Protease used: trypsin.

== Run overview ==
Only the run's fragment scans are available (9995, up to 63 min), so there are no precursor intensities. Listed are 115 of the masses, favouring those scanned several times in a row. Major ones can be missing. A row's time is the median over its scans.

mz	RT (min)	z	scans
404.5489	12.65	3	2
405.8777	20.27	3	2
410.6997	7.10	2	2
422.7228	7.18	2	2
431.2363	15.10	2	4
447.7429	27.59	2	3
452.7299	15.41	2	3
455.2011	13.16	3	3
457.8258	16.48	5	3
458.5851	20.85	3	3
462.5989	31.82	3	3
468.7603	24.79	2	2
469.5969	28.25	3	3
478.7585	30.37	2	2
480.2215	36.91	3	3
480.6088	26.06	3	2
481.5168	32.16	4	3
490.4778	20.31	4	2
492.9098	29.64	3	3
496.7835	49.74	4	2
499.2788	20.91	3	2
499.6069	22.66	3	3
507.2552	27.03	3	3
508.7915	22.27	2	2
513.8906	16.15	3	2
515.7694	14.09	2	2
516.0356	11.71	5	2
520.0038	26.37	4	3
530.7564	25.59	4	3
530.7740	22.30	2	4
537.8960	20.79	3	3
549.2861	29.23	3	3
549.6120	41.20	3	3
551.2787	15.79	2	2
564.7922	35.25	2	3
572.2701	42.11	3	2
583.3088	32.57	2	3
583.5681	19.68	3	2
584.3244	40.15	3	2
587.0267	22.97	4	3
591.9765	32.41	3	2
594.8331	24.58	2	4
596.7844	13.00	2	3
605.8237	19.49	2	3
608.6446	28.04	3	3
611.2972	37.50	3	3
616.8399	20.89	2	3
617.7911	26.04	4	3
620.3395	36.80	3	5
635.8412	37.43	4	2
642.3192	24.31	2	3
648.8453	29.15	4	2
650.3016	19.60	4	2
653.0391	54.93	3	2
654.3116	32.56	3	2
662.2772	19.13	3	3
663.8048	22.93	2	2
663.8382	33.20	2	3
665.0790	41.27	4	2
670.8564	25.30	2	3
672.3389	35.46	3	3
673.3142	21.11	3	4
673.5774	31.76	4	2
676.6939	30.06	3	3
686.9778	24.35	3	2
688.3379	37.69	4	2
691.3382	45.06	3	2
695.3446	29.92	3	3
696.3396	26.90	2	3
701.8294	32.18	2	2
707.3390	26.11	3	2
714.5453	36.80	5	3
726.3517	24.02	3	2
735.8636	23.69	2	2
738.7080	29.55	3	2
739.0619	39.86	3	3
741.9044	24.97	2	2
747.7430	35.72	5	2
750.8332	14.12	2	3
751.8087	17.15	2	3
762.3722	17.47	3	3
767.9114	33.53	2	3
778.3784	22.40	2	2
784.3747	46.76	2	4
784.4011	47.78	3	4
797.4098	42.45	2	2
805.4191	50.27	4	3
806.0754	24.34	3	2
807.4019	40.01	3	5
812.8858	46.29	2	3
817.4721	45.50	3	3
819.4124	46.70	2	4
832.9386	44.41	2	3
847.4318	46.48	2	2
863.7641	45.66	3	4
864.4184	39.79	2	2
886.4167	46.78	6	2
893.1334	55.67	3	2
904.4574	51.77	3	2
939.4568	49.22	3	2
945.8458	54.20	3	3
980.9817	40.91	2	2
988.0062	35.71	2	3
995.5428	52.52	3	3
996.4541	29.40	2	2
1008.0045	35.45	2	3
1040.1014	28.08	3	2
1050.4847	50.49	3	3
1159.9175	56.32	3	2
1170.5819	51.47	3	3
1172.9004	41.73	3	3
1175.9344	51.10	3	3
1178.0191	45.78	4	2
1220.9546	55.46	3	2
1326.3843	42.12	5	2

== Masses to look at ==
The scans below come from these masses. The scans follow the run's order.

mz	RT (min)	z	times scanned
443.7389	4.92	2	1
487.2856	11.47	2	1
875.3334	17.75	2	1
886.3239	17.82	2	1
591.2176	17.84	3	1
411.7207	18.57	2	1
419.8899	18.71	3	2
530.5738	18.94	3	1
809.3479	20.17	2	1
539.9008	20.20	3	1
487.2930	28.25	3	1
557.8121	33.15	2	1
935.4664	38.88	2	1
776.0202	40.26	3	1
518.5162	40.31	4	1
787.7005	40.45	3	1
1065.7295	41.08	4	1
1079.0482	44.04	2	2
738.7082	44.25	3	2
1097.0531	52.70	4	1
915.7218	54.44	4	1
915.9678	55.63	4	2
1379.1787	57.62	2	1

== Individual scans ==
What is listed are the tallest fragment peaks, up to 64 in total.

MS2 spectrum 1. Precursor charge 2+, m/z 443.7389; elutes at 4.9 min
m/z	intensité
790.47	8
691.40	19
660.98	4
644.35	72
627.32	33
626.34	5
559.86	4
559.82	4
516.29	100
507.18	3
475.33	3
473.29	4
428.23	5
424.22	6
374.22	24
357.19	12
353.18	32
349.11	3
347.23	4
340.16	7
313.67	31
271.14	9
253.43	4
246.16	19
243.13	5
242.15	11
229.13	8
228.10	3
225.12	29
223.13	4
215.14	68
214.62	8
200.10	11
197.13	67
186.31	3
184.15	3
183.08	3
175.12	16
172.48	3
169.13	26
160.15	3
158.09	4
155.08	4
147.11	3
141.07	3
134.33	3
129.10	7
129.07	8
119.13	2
Peak labels: y1-NH3+ at 158.09 | y1+ at 175.12 | int QA at 200.10 | y4-NH3++ at 214.62 | a2+ at 215.14 | y4++ at 223.13 | b2-H2O+ at 225.12 | y2-NH3+ at 229.13 | int LQ at 242.15 | b2+ at 243.13 | y2+ at 246.16 | int QAA at 271.14 | b3-H2O+ at 353.18 | y3-NH3+ at 357.19 | y3+ at 374.22 | b4-H2O+ at 424.22 | y4-NH3+ at 428.23 | y5+ at 516.29 | y6-NH3+ at 627.32 | y6+ at 644.35
Likeliest peptide: ELQAAQAR (0.98)

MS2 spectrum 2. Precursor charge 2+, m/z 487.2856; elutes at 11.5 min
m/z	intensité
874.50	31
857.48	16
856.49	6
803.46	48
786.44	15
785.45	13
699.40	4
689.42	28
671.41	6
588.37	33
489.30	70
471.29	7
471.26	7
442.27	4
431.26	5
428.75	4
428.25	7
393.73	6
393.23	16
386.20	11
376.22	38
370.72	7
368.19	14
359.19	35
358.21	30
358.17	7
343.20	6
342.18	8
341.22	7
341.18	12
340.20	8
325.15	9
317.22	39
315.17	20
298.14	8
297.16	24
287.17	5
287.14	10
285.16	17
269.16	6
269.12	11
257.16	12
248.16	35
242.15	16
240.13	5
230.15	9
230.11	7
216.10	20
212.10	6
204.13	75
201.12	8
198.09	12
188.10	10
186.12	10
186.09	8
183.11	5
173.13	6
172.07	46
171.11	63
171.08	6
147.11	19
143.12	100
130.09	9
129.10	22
Peak labels: y1-H2O+ at 129.10 | y1-NH3+ at 130.09 | a2+ at 143.12 | y1+ at 147.11 | b2+ at 171.11 | int TV-CO at 173.13 | int TV-H2O at 183.11 | int AN at 186.09 | int NT-CO at 188.10 | int NT-H2O at 198.09 | int TV at 201.12 | int QT-H2O at 212.10 | int NT at 216.10 | int QT at 230.11 | y2-H2O+ at 230.15 | int IQ at 242.15 | y2+ at 248.16 | a3+ at 257.16 | int ANT-H2O at 269.12 | b3+ at 285.16 | int ANT at 287.14 | int NTV-H2O at 297.16 | int NTV at 315.17 | int VIQ at 341.22 | int IQT at 343.20 | y3-H2O+ at 358.21 | y3-NH3+ at 359.19 | b4-H2O+ at 368.19 | y3+ at 376.22 | b4+ at 386.20 | y7-H2O++ at 393.23 | y7-NH3++ at 393.73 | int NTVI at 428.25 | y8-H2O++ at 428.75 | int TVIQ at 442.27 | y4-H2O+ at 471.29 | y4+ at 489.30 | y5+ at 588.37 | y6-H2O+ at 671.41 | y6+ at 689.42 | y7-H2O+ at 785.45 | y7-NH3+ at 786.44 | y7+ at 803.46 | y8-H2O+ at 856.49 | y8-NH3+ at 857.48 | y8+ at 874.50
Likeliest peptide: VANTVIQTK (0.99)

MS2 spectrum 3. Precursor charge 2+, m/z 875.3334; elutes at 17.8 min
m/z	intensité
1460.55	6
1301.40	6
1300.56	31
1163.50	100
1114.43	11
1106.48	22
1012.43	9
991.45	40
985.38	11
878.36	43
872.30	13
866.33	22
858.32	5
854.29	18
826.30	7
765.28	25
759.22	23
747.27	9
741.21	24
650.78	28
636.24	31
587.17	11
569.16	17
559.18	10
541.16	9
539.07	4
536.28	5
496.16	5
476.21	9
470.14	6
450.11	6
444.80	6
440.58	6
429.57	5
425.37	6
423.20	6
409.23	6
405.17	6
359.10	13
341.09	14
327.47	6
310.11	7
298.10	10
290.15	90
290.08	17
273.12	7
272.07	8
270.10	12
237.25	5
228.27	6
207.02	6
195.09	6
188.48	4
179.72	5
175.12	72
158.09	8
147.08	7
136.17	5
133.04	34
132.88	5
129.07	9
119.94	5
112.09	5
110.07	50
Peak labels: imm. H at 110.07 | imm. R-NH3 at 112.09 | imm. C(cam) at 133.04 | y1-NH3+ at 158.09 | y1+ at 175.12 | int HG at 195.09 | int C(cam)H-CO at 270.10 | b2-H2O+ at 272.07 | y2-NH3+ at 273.12 | b2+ at 290.08 | y2+ at 290.15 | int C(cam)H at 298.10 | int HGD at 310.11 | y3+ at 405.17 | int HGDL at 423.20 | b3+ at 450.11 | int C(cam)HGD at 470.14 | y4+ at 476.21 | a4+ at 559.18 | b4-H2O+ at 569.16 | b4+ at 587.17 | y5+ at 636.24 | y11++ at 650.78 | b6-H2O+ at 741.21 | y6-H2O+ at 747.27 | b6+ at 759.22 | y6+ at 765.28 | b7-H2O+ at 854.29 | precursor-H2O++ at 866.33 | b7+ at 872.30 | y7+ at 878.36 | b8+ at 985.38 | y8+ at 991.45 | y9+ at 1106.48 | b9+ at 1114.43 | y10+ at 1163.50 | y11+ at 1300.56
Likeliest peptide: EC(cam)C(cam)HGDLLEC(cam)ADDR (0.99)

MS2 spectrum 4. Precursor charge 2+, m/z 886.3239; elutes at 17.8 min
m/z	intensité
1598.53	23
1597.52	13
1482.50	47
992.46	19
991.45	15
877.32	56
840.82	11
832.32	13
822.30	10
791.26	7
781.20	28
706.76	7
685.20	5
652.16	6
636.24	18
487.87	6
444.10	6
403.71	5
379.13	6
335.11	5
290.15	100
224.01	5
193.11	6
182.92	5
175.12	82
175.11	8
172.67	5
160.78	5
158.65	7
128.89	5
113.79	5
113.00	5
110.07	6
Peak labels: imm. H at 110.07 | y1+ at 175.12 | y2+ at 290.15 | a3+ at 444.10 | y5+ at 636.24 | b6+ at 781.20 | precursor-H2O++ at 877.32 | y8+ at 991.45 | b12+ at 1482.50 | b13+ at 1597.52 | b13+ iso1 at 1598.53
Likeliest peptide: EC(cam)C(cam)HGDLLEC(cam)ADDR plus a sodium ion in place of a proton (+21.982 Da), site not determined (0.40)

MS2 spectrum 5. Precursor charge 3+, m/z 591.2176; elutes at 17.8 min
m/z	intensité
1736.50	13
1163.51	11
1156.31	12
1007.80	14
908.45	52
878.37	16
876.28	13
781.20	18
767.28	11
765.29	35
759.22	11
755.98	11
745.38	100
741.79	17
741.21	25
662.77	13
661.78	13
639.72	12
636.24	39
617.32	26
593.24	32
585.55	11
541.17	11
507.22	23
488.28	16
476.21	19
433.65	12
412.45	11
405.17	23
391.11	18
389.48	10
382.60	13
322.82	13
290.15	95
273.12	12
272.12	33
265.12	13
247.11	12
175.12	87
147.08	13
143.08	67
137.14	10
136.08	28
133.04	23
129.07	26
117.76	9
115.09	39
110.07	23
Relative to scan 3, this peptide measures about 21.98 Da heavier. The peaks in common include that scan's y1+, y2+, y3+, y4+, y5+, y6+ and y7+. Shifted by that mass, divided by the ion's charge: that scan's b6+ to 781.20, y11++ to 661.78.
Peak labels: imm. H at 110.07 | imm. C(cam) at 133.04 | y1+ at 175.12 | y2-NH3+ at 273.12 | y2+ at 290.15 | b6++ at 391.11 | y3+ at 405.17 | y4+ at 476.21 | precursor-NH3+++ at 585.55 | y10++ at 593.24 | y5+ at 636.24 | b10-H2O++ at 639.72 | y11++ at 661.78 | y12++ at 741.79 | y6+ at 765.29 | b6+ at 781.20 | b7-H2O+ at 876.28 | y7+ at 878.37
Likeliest peptide: EC(cam)C(cam)HGDLLEC(cam)ADDR with a sodium ion in place of a proton (+21.982 Da) (unlocalised) (0.90)

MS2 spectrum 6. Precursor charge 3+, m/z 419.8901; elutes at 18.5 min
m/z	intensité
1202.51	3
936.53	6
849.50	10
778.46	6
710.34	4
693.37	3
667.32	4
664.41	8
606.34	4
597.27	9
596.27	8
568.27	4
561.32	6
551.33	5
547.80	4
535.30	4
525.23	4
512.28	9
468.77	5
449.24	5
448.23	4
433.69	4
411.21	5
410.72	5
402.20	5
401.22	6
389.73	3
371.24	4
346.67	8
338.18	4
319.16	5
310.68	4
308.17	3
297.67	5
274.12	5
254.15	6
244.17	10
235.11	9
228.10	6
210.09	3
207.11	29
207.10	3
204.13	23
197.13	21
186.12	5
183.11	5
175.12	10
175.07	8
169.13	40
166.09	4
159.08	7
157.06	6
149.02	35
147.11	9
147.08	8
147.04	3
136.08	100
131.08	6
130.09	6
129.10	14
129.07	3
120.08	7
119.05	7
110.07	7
Peak labels: imm. H at 110.07 | y1-H2O+ at 129.10 | y1-NH3+ at 130.09 | imm. Y at 136.08 | y1+ at 147.11 | a2+ at 207.11 | b2+ at 235.11 | y2+ at 244.17 | y6++ at 389.73 | y8++ at 468.77 | y9++ at 512.28 | int NLH(cam)L at 535.30 | y10++ at 547.80 | y4+ at 551.33 | y5+ at 664.41 | y6+ at 778.46 | y7+ at 849.50 | y8+ at 936.53
Likeliest peptide: YASSANLH(cam)LPK (0.75)

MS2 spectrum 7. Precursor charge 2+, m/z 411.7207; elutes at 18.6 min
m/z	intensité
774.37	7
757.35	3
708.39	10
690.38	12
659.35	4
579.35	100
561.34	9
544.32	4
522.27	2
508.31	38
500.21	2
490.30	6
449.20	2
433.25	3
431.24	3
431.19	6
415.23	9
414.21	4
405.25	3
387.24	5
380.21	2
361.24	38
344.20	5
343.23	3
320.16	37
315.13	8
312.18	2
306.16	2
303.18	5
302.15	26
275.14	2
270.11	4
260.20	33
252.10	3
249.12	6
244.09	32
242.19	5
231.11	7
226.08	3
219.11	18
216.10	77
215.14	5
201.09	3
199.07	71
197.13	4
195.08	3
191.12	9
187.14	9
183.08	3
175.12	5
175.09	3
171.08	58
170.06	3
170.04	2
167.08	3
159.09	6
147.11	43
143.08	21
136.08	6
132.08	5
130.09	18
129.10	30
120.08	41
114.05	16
Peak labels: imm. F at 120.08 | y1-H2O+ at 129.10 | y1-NH3+ at 130.09 | y1+ at 147.11 | int TL-CO at 187.14 | int AF-CO at 191.12 | int TL-H2O at 197.13 | int TL at 215.14 | a2+ at 216.10 | int AF at 219.11 | b2-H2O+ at 226.08 | int FT-H2O at 231.11 | y2-H2O+ at 242.19 | b2+ at 244.09 | int FT at 249.12 | y2+ at 260.20 | int AFT-H2O at 302.15 | b3+ at 315.13 | int AFT at 320.16 | y3-H2O+ at 343.23 | y3+ at 361.24 | int AFTL at 433.25 | y4-H2O+ at 490.30 | y4+ at 508.31 | y5-H2O+ at 561.34 | y5+ at 579.35
Likeliest peptide: ENAFTLK (0.30); alternatively ENAFLTK (0.20)
The order of two neighbouring residues is in doubt.
Probable second peptide in the scan: FWKDDLQQR, charge 3, m/z 412.54; its peaks: y1+ at 175.12 | y2+ at 303.18 | y3+ at 431.24 | y4+ at 544.32 | y5+ at 659.35 | y6+ at 774.37

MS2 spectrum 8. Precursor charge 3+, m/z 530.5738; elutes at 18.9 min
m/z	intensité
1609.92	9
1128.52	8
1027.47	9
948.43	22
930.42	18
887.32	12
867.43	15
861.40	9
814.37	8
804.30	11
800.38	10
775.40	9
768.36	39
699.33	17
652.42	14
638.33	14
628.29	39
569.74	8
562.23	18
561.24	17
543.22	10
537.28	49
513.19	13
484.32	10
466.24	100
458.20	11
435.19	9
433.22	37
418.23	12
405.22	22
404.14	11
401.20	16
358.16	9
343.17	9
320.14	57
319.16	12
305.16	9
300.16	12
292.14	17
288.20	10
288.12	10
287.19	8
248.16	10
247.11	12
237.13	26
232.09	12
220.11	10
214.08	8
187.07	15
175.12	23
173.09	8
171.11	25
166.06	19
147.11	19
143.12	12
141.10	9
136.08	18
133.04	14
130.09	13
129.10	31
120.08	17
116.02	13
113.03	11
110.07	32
Peak labels: -
Likeliest peptide: unassigned

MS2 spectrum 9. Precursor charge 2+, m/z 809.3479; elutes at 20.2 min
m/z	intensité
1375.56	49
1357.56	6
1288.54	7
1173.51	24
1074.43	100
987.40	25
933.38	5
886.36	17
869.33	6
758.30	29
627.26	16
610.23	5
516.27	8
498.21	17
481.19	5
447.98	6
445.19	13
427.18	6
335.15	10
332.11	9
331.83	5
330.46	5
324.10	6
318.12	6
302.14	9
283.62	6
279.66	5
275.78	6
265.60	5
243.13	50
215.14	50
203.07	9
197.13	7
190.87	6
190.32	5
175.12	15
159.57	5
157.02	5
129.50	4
Peak labels: y1+ at 175.12 | int SD at 203.07 | a2+ at 215.14 | b2+ at 243.13 | int SDV at 302.14 | y2-NH3+ at 318.12 | int YC(cam) at 324.10 | int ESD at 332.11 | y2+ at 335.15 | b4-H2O+ at 427.18 | b4+ at 445.19 | y3-NH3+ at 481.19 | y3+ at 498.21 | y4-NH3+ at 610.23 | y4+ at 627.26 | y5+ at 758.30 | y6-NH3+ at 869.33 | y6+ at 886.36 | y7+ at 987.40 | y8+ at 1074.43 | y9+ at 1173.51 | y10+ at 1288.54 | y11-H2O+ at 1357.56 | y11+ at 1375.56
Likeliest peptide: LESDVSTQMEYC(cam)R (0.99)

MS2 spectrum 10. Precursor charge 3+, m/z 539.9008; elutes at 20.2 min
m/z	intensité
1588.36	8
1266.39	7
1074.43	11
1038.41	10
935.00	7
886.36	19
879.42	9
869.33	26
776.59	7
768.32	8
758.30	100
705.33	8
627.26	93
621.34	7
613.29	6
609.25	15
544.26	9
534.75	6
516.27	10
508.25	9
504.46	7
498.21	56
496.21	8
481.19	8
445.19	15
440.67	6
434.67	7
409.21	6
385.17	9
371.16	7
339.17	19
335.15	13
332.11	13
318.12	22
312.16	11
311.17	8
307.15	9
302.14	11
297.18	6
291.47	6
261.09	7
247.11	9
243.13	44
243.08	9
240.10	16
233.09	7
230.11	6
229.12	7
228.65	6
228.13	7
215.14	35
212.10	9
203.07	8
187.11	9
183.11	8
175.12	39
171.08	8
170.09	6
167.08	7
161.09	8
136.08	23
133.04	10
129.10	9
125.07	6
The same neutral mass as scan 9, at another charge and at about the same time. The peaks in common include that scan's b4+, y1+, y2+, y3+, y4+, y5+, y6+ and y8+.
Peak labels: imm. C(cam) at 133.04 | imm. Y at 136.08 | y1+ at 175.12 | int VS at 187.11 | int SD at 203.07 | int TQ-H2O at 212.10 | a2+ at 215.14 | int TQ at 230.11 | int ME-CO at 233.09 | int ME-H2O at 243.08 | b2+ at 243.13 | int ME at 261.09 | int SDV at 302.14 | b3-H2O+ at 312.16 | y2-NH3+ at 318.12 | int ESD at 332.11 | y2+ at 335.15 | y6-H2O++ at 434.67 | b4+ at 445.19 | y3-NH3+ at 481.19 | y3+ at 498.21 | a5+ at 516.27 | b5+ at 544.26 | y4-H2O+ at 609.25 | b6-H2O+ at 613.29 | y4+ at 627.26 | y5+ at 758.30 | y6-NH3+ at 869.33 | y6+ at 886.36 | y8+ at 1074.43
Likeliest peptide: LESDVSTQMEYC(cam)R (0.99)

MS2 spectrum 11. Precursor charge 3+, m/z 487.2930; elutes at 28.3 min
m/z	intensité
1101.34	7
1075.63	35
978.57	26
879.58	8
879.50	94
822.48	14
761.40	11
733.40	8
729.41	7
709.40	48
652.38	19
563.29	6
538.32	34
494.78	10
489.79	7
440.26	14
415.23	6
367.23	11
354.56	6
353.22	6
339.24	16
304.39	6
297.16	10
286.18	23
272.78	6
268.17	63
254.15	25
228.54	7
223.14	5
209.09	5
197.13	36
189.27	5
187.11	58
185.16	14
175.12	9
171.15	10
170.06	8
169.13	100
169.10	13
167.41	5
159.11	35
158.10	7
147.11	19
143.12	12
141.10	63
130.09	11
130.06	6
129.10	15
Peak labels: y1-H2O+ at 129.10 | y1-NH3+ at 130.09 | y1+ at 147.11 | a2+ at 159.11 | b2-H2O+ at 169.10 | int VP-CO at 169.13 | b2+ at 187.11 | int VP at 197.13 | int PVG at 254.15 | b3-H2O+ at 268.17 | b3+ at 286.18 | int VPVG at 353.22 | b4-H2O+ at 367.23 | y9++ at 440.26 | y10++ at 489.79 | y11++ at 538.32 | y6+ at 652.38 | y7+ at 709.40 | y8+ at 822.48 | y9+ at 879.50 | y10+ at 978.57 | y11+ at 1075.63
Likeliest peptide: VSVVPVGIGPHASLK (0.99)

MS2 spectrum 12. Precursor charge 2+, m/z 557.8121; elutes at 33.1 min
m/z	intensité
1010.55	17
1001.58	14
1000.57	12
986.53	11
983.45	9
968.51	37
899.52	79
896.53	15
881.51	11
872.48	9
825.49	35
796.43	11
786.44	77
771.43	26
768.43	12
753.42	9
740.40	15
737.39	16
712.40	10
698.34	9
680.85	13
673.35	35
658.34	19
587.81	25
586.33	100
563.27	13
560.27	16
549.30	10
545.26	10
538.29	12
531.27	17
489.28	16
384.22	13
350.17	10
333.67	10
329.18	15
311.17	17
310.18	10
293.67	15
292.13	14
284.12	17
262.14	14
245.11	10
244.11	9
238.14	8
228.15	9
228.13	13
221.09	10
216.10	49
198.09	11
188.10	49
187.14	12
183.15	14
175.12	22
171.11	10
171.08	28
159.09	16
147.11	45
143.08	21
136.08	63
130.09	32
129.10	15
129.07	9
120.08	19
Peak labels: y1-H2O+ at 129.10 | y1-NH3+ at 130.09 | imm. Y at 136.08 | y1+ at 147.11 | a2+ at 188.10 | b2-H2O+ at 198.09 | b2+ at 216.10 | y2+ at 284.12 | b3-H2O+ at 311.17 | b3+ at 329.18 | y4+ at 560.27 | y5+ at 673.35 | y6-H2O+ at 768.43 | y6+ at 786.44 | y7-H2O+ at 881.51 | y7+ at 899.52 | b8+ at 968.51 | y8+ at 1000.57 | y8+ iso1 at 1001.58
Likeliest peptide: NTLIIYLDK and a sodium ion in place of a proton (+21.982 Da), position not fixed by the fragments (0.90)

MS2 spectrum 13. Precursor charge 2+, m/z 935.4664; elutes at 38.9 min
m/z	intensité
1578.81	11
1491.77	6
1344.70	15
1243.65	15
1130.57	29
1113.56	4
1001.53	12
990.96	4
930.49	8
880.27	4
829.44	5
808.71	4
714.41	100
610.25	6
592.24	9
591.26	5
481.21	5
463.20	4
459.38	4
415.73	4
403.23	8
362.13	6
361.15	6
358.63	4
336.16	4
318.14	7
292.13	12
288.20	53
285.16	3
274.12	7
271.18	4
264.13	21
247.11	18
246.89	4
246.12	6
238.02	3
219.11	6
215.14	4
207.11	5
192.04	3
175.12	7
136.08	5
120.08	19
Peak labels: imm. F at 120.08 | imm. Y at 136.08 | y1+ at 175.12 | int TI at 215.14 | a2+ at 264.13 | y2-NH3+ at 271.18 | b2-H2O+ at 274.12 | y2+ at 288.20 | b2+ at 292.13 | int SFT-H2O at 318.14 | int SFT at 336.16 | b3-H2O+ at 361.15 | b3-NH3+ at 362.13 | y3+ at 403.23 | b5-NH3+ at 610.25 | y6+ at 714.41 | y7+ at 829.44 | y8+ at 930.49 | y9+ at 1001.53 | y10+ at 1130.57 | y11+ at 1243.65 | y12+ at 1344.70 | y13+ at 1491.77 | y14+ at 1578.81
Likeliest peptide: QYSFTIEATDPTIDLR (0.99)

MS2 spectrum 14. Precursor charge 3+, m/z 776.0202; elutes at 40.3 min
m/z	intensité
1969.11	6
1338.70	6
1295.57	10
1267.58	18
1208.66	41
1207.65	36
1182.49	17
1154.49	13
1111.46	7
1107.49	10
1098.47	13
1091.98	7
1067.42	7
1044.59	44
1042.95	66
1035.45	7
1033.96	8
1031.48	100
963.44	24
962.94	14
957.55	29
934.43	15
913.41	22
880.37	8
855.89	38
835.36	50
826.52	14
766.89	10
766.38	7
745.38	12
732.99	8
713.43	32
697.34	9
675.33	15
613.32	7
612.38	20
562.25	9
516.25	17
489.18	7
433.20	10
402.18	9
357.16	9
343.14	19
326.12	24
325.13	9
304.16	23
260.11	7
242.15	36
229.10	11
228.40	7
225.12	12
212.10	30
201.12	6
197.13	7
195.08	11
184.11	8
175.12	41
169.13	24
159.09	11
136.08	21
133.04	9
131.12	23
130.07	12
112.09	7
Peak labels: imm. R-NH3 at 112.09 | imm. C(cam) at 133.04 | imm. W at 159.09 | int PV-CO at 169.13 | y1+ at 175.12 | int PV at 197.13 | b2-NH3+ at 225.12 | b2+ at 242.15 | int C(cam)V at 260.11 | y2+ at 304.16 | int PVC(cam) at 357.16 | b3+ at 402.18 | y3+ at 433.20 | y8++ at 516.25 | y4+ at 562.25 | y5+ at 675.33 | y6+ at 835.36 | y14++ at 855.89 | y15++ at 913.41 | y7+ at 934.43 | y16++ at 962.94 | y16++ iso1 at 963.44 | y8+ at 1031.48 | y17++ at 1042.95 | y18-NH3++ at 1098.47 | b9+ at 1111.46 | a10+ at 1154.49 | b10+ at 1182.49 | a11+ at 1267.58 | b11+ at 1295.57
Likeliest peptide: IQC(cam)VDGEWTALPVC(cam)IEEER plus a sodium ion in place of a proton (+21.982 Da), site not determined (0.90)

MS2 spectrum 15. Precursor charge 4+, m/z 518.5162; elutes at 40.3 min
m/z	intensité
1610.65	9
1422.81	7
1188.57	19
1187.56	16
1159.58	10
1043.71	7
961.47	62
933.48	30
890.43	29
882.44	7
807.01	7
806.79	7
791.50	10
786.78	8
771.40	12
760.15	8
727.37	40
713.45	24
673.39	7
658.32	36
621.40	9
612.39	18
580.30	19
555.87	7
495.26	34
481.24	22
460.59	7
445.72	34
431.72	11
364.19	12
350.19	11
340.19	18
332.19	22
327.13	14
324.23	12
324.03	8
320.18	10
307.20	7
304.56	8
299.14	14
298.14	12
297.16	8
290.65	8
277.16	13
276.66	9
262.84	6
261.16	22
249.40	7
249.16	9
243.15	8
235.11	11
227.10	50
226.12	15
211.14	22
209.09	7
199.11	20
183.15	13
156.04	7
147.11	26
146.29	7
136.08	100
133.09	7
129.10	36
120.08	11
Peak labels: imm. F at 120.08 | y1-H2O+ at 129.10 | imm. Y at 136.08 | y1+ at 147.11 | int PE-CO at 199.11 | int PE-H2O at 209.09 | int PE at 227.10 | int YA at 235.11 | y2-H2O+ at 243.15 | int LY-CO at 249.16 | y2+ at 261.16 | int LY at 277.16 | b4++ at 290.65 | int APE at 298.14 | int YY-CO at 299.14 | b2+ at 320.18 | int YY at 327.13 | y3+ at 332.19 | int PEL at 340.19 | b5++ at 364.19 | b6++ at 445.72 | b7++ at 481.24 | y4+ at 495.26 | b4+ at 580.30 | y5+ at 658.32 | b5+ at 727.37 | y6+ at 771.40 | b6+ at 890.43 | a7+ at 933.48 | b7+ at 961.47 | a9+ at 1159.58 | b9+ at 1187.56 | b9+ iso1 at 1188.57
Likeliest peptide: (+26)-RHPYFYAPELLYYANK (0.85)

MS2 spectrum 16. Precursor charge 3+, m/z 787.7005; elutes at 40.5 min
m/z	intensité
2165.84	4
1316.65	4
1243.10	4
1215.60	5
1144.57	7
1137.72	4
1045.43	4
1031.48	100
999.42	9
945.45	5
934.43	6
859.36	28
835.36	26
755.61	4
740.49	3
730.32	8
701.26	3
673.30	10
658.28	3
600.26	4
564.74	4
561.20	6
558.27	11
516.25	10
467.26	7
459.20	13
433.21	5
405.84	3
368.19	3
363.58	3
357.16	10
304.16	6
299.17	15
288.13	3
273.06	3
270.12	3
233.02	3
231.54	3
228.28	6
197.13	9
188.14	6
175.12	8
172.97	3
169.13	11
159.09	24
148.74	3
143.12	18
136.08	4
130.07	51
Compared with scan 14, this peptide measures about 35.04 Da heavier. The peaks in common include that scan's y1+, y2+, y3+, y6+, y7+, y8+ and y8++.
Peak labels: a1+ at 143.12 | imm. W at 159.09 | int PV-CO at 169.13 | y1+ at 175.12 | int PV at 197.13 | int WT-H2O at 270.12 | int WT at 288.13 | b2+ at 299.17 | y2+ at 304.16 | int PVC(cam) at 357.16 | y3+ at 433.21 | b3+ at 459.20 | y8++ at 516.25 | b4+ at 558.27 | b5+ at 673.30 | b6+ at 730.32 | y6+ at 835.36 | b7+ at 859.36 | y7+ at 934.43 | y8+ at 1031.48 | b8+ at 1045.43 | y9+ at 1144.57 | y10+ at 1215.60 | y11+ at 1316.65
Likeliest peptide: (cam)-IQC(cam)VDGEWTALPVC(cam)IEEER (0.75)

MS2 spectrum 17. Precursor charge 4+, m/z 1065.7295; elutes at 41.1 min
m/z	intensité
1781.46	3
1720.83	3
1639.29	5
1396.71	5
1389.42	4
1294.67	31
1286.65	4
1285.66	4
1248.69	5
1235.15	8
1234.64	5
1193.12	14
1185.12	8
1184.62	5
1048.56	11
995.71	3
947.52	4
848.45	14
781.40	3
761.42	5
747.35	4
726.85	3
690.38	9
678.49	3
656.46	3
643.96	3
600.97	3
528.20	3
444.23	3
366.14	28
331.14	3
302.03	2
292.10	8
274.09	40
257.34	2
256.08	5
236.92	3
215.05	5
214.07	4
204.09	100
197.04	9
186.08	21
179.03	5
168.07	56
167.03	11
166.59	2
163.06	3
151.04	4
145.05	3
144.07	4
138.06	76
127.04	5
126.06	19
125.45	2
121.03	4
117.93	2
Peak labels: oxonium HexNAc fragment at 138.06 | oxonium HexNAc fragment at 144.07 | oxonium HexNAc-2H2O at 168.07 | oxonium HexNAc-H2O at 186.08 | oxonium HexNAc at 204.09 | oxonium NeuAc-H2O at 274.09 | oxonium NeuAc at 292.10 | b3+ at 331.14 | oxonium HexHexNAc at 366.14 | b4+ at 444.23 | oxonium Hex2HexNAc at 528.20 | y6+ at 690.38 | y7+ at 761.42 | b7+ at 781.40 | y8+ at 848.45 | y9+ at 947.52 | y10+ at 1048.56 | Y0++ at 1193.12 | y12+ at 1248.69 | Y1++ at 1294.67 | Y5++ at 1639.29
Likeliest peptide: GC(cam)LLLSHLN(HexNAc3Hex6NeuAc1)ETVTVSASLESVR at M+2 (0.90)

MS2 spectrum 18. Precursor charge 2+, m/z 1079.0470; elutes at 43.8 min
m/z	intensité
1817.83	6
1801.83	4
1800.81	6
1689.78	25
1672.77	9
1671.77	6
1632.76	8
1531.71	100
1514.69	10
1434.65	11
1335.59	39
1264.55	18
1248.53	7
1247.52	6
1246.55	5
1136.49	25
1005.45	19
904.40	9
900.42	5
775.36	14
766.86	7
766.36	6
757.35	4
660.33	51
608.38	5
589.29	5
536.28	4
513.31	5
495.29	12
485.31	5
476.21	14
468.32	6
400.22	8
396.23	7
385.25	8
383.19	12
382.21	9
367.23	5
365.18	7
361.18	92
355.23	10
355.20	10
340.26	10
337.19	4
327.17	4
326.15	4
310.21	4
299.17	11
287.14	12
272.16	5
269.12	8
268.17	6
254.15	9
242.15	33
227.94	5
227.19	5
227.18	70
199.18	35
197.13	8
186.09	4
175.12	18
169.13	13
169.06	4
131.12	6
Peak labels: int PV-CO at 169.13 | y1+ at 175.12 | int QG at 186.09 | int PV at 197.13 | a2+ at 199.18 | b2+ at 227.18 | int LQ at 242.15 | int PVA at 268.17 | y2-NH3+ at 287.14 | int LQG at 299.17 | b3+ at 340.26 | int GTPV at 355.20 | int LLQ at 355.23 | y3+ at 361.18 | int PVAQ at 396.23 | int LQGT at 400.22 | b4+ at 468.32 | y4+ at 476.21 | y5+ at 589.29 | b6-H2O+ at 608.38 | y6+ at 660.33 | y7-H2O+ at 757.35 | y14++ at 766.36 | y14++ iso1 at 766.86 | y7+ at 775.36 | y17-H2O++ at 900.42 | y8+ at 904.40 | y9+ at 1005.45 | y10+ at 1136.49 | y11-H2O+ at 1246.55 | y11-NH3+ at 1247.52 | y11-NH3+ iso1 at 1248.53 | y11+ at 1264.55 | y12+ at 1335.59 | y13+ at 1434.65 | y14-NH3+ at 1514.69 | y14+ at 1531.71 | y15+ at 1632.76 | y16-H2O+ at 1671.77 | y16-H2O+ iso1 at 1672.77 | y16+ at 1689.78 | y17-NH3+ at 1800.81 | y17+ at 1817.83
Likeliest peptide: ILLQGTPVAQMTEDAIDGER (0.99)

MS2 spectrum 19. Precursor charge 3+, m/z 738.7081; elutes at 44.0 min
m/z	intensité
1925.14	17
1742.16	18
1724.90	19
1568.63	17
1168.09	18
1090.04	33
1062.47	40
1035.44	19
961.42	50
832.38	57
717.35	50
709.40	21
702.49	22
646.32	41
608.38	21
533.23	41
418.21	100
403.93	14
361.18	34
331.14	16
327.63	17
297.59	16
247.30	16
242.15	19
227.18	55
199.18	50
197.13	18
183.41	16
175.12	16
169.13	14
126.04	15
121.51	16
Against scan 18, the neutral mass is about 57.02 Da heavier. Recurring here: that scan's b2+ and y1+. Moved by the same mass: scan 18's y3+ to 418.21, y4+ to 533.23, y5+ to 646.32, y6+ to 717.35, y7+ to 832.38.
Peak labels: int PV-CO at 169.13 | y1+ at 175.12 | int PV at 197.13 | a2+ at 199.18 | b2+ at 227.18 | int LQ at 242.15 | int AQM at 331.14 | y2+ at 361.18 | y3+ at 418.21 | y4+ at 533.23 | b6-H2O+ at 608.38 | y5+ at 646.32 | y6+ at 717.35 | y7+ at 832.38 | y8+ at 961.42 | y9+ at 1062.47
Likeliest peptide: ILLQGTPVAQMTEDAIDGE(cam)R (0.60); alternatively ILLQGTPVAQMTEDAID(cam)GER (0.10)
The site of the modification is ambiguous.

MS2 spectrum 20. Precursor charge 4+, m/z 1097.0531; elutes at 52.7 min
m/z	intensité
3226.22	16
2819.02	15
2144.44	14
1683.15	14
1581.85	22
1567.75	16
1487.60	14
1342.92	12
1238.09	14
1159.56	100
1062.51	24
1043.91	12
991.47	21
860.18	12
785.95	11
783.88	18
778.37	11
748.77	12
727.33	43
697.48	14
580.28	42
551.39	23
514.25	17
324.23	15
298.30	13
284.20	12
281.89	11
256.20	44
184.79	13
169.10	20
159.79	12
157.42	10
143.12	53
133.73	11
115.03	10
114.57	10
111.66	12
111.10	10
Peak labels: a1+ at 143.12 | int PA at 169.10 | a2+ at 256.20 | b2+ at 284.20 | int PLL at 324.23 | b4+ at 514.25 | y11++ at 580.28 | b12++ at 727.33 | b13++ at 783.88 | y9+ at 991.47 | y10+ at 1062.51 | y11+ at 1159.56 | y15+ at 1581.85
Likeliest peptide: (cam)-ILDDLSPHDQFDLISFSSEATTWKPLLVPASTENVNEAK (0.35)

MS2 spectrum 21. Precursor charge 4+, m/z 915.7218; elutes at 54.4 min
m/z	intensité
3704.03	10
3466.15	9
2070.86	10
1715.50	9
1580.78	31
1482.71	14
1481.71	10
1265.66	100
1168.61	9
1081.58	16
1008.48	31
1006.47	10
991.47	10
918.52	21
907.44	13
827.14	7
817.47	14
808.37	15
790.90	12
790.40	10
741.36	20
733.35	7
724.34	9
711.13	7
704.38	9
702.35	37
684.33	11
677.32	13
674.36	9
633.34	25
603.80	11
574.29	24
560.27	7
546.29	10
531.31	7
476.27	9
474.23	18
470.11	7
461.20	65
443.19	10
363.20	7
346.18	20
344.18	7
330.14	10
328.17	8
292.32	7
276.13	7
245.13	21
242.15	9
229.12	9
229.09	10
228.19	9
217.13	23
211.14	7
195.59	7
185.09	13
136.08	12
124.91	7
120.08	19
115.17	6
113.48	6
Peak labels: imm. F at 120.08 | imm. Y at 136.08 | int PS at 185.09 | int IP at 211.14 | int PF-CO at 217.13 | b2+ at 229.09 | int DL at 229.12 | int LQ at 242.15 | int PF at 245.13 | int FQ at 276.13 | int PTF-H2O at 328.17 | int QNS at 330.14 | y6-NH3++ at 344.18 | int PTF at 346.18 | int PFTD at 461.20 | int PTFQ at 474.23 | y4+ at 476.27 | int PFTDL at 574.29 | b11++ at 603.80 | y11++ at 633.34 | int PFTDLQ at 702.35 | y6+ at 704.38 | b13++ at 741.36 | b14++ at 790.90 | b7+ at 808.37 | y7+ at 817.47 | b8+ at 907.44 | y8+ at 918.52 | b9-NH3+ at 991.47 | b9+ at 1008.48 | y9+ at 1081.58 | y10+ at 1168.61 | y11+ at 1265.66 | b13+ at 1481.71 | b13+ iso1 at 1482.71 | b14+ at 1580.78
Likeliest peptide: NNQNSIHVTPTFQVPFTDLQIPSYTLDLSEIK (0.90)

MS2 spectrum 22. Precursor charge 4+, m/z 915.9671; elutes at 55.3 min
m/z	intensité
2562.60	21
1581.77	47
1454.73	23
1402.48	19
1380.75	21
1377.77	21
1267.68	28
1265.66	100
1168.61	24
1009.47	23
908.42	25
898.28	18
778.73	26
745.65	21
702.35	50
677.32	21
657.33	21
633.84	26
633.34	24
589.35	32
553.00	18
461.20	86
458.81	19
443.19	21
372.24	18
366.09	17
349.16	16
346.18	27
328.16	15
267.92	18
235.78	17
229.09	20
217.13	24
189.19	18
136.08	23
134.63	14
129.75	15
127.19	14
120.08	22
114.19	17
Peak labels: imm. F at 120.08 | imm. Y at 136.08 | b2+ at 229.09 | int PTF-H2O at 328.16 | int PTF at 346.18 | int PFTD at 461.20 | y5+ at 589.35 | y11++ at 633.34 | y11++ iso1 at 633.84 | int PFTDLQ at 702.35 | b8+ at 908.42 | b9+ at 1009.47 | y10+ at 1168.61 | y11+ at 1265.66 | b14+ at 1581.77
Likeliest peptide: NNQN(deam)SIHVTPTFQVPFTDLQIPSYTLDLSEIK (0.45); alternatively NNQ(deam)NSIHVTPTFQVPFTDLQIPSYTLDLSEIK (0.05)
The site of the modification is ambiguous.

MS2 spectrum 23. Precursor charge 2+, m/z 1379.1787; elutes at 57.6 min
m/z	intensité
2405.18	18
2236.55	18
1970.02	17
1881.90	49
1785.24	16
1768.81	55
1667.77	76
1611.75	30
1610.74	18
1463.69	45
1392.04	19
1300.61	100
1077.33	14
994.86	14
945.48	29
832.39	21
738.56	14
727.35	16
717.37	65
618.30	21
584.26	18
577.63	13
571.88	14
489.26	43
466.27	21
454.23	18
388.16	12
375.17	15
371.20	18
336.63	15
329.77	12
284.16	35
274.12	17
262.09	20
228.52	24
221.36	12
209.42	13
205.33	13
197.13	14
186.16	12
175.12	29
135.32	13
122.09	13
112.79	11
Peak labels: y1+ at 175.12 | int TC(cam) at 262.09 | b3-H2O+ at 284.16 | b4-H2O+ at 371.20 | int LTC(cam) at 375.17 | y3+ at 489.26 | y4+ at 618.30 | y5+ at 717.37 | y6+ at 832.39 | y7+ at 945.48 | y10+ at 1300.61 | y11+ at 1463.69 | y12+ at 1610.74 | y12+ iso1 at 1611.75 | y13+ at 1667.77 | y14+ at 1768.81 | y15+ at 1881.90
Likeliest peptide: STLSLTC(cam)LITGFYPEEIDVEWQR (0.99)

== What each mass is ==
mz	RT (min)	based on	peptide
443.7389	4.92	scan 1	ELQAAQAR
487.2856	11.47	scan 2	VANTVIQTK
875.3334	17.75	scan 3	EC(cam)C(cam)HGDLLEC(cam)ADDR
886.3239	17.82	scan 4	EC(cam)C(cam)HGDLLEC(cam)ADDR plus a sodium ion in place of a proton (+21.982 Da), site not determined (only a guess)
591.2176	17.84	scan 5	EC(cam)C(cam)HGDLLEC(cam)ADDR with a sodium ion in place of a proton (+21.982 Da) (unlocalised)
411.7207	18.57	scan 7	ENAFTLK (only a guess)
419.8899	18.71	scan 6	YASSANLH(cam)LPK (uncertain)
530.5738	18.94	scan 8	not assigned
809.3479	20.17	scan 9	LESDVSTQMEYC(cam)R
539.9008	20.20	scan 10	LESDVSTQMEYC(cam)R
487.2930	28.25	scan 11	VSVVPVGIGPHASLK
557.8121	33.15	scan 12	NTLIIYLDK and a sodium ion in place of a proton (+21.982 Da), position not fixed by the fragments
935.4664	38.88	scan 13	QYSFTIEATDPTIDLR
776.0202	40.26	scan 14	IQC(cam)VDGEWTALPVC(cam)IEEER + a sodium ion in place of a proton (+21.982 Da) (site open)
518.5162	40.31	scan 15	(+26)-RHPYFYAPELLYYANK
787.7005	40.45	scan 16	(cam)-IQC(cam)VDGEWTALPVC(cam)IEEER (uncertain)
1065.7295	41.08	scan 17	GC(cam)LLLSHLN(HexNAc3Hex6NeuAc1)ETVTVSASLESVR at M+2
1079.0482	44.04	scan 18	ILLQGTPVAQMTEDAIDGER
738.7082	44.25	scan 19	ILLQGTPVAQMTEDAIDGE(cam)R (uncertain)
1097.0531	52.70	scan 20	(cam)-ILDDLSPHDQFDLISFSSEATTWKPLLVPASTENVNEAK (only a guess)
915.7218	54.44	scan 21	NNQNSIHVTPTFQVPFTDLQIPSYTLDLSEIK
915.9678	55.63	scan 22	NNQN(deam)SIHVTPTFQVPFTDLQIPSYTLDLSEIK (only a guess)
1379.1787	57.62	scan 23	STLSLTC(cam)LITGFYPEEIDVEWQR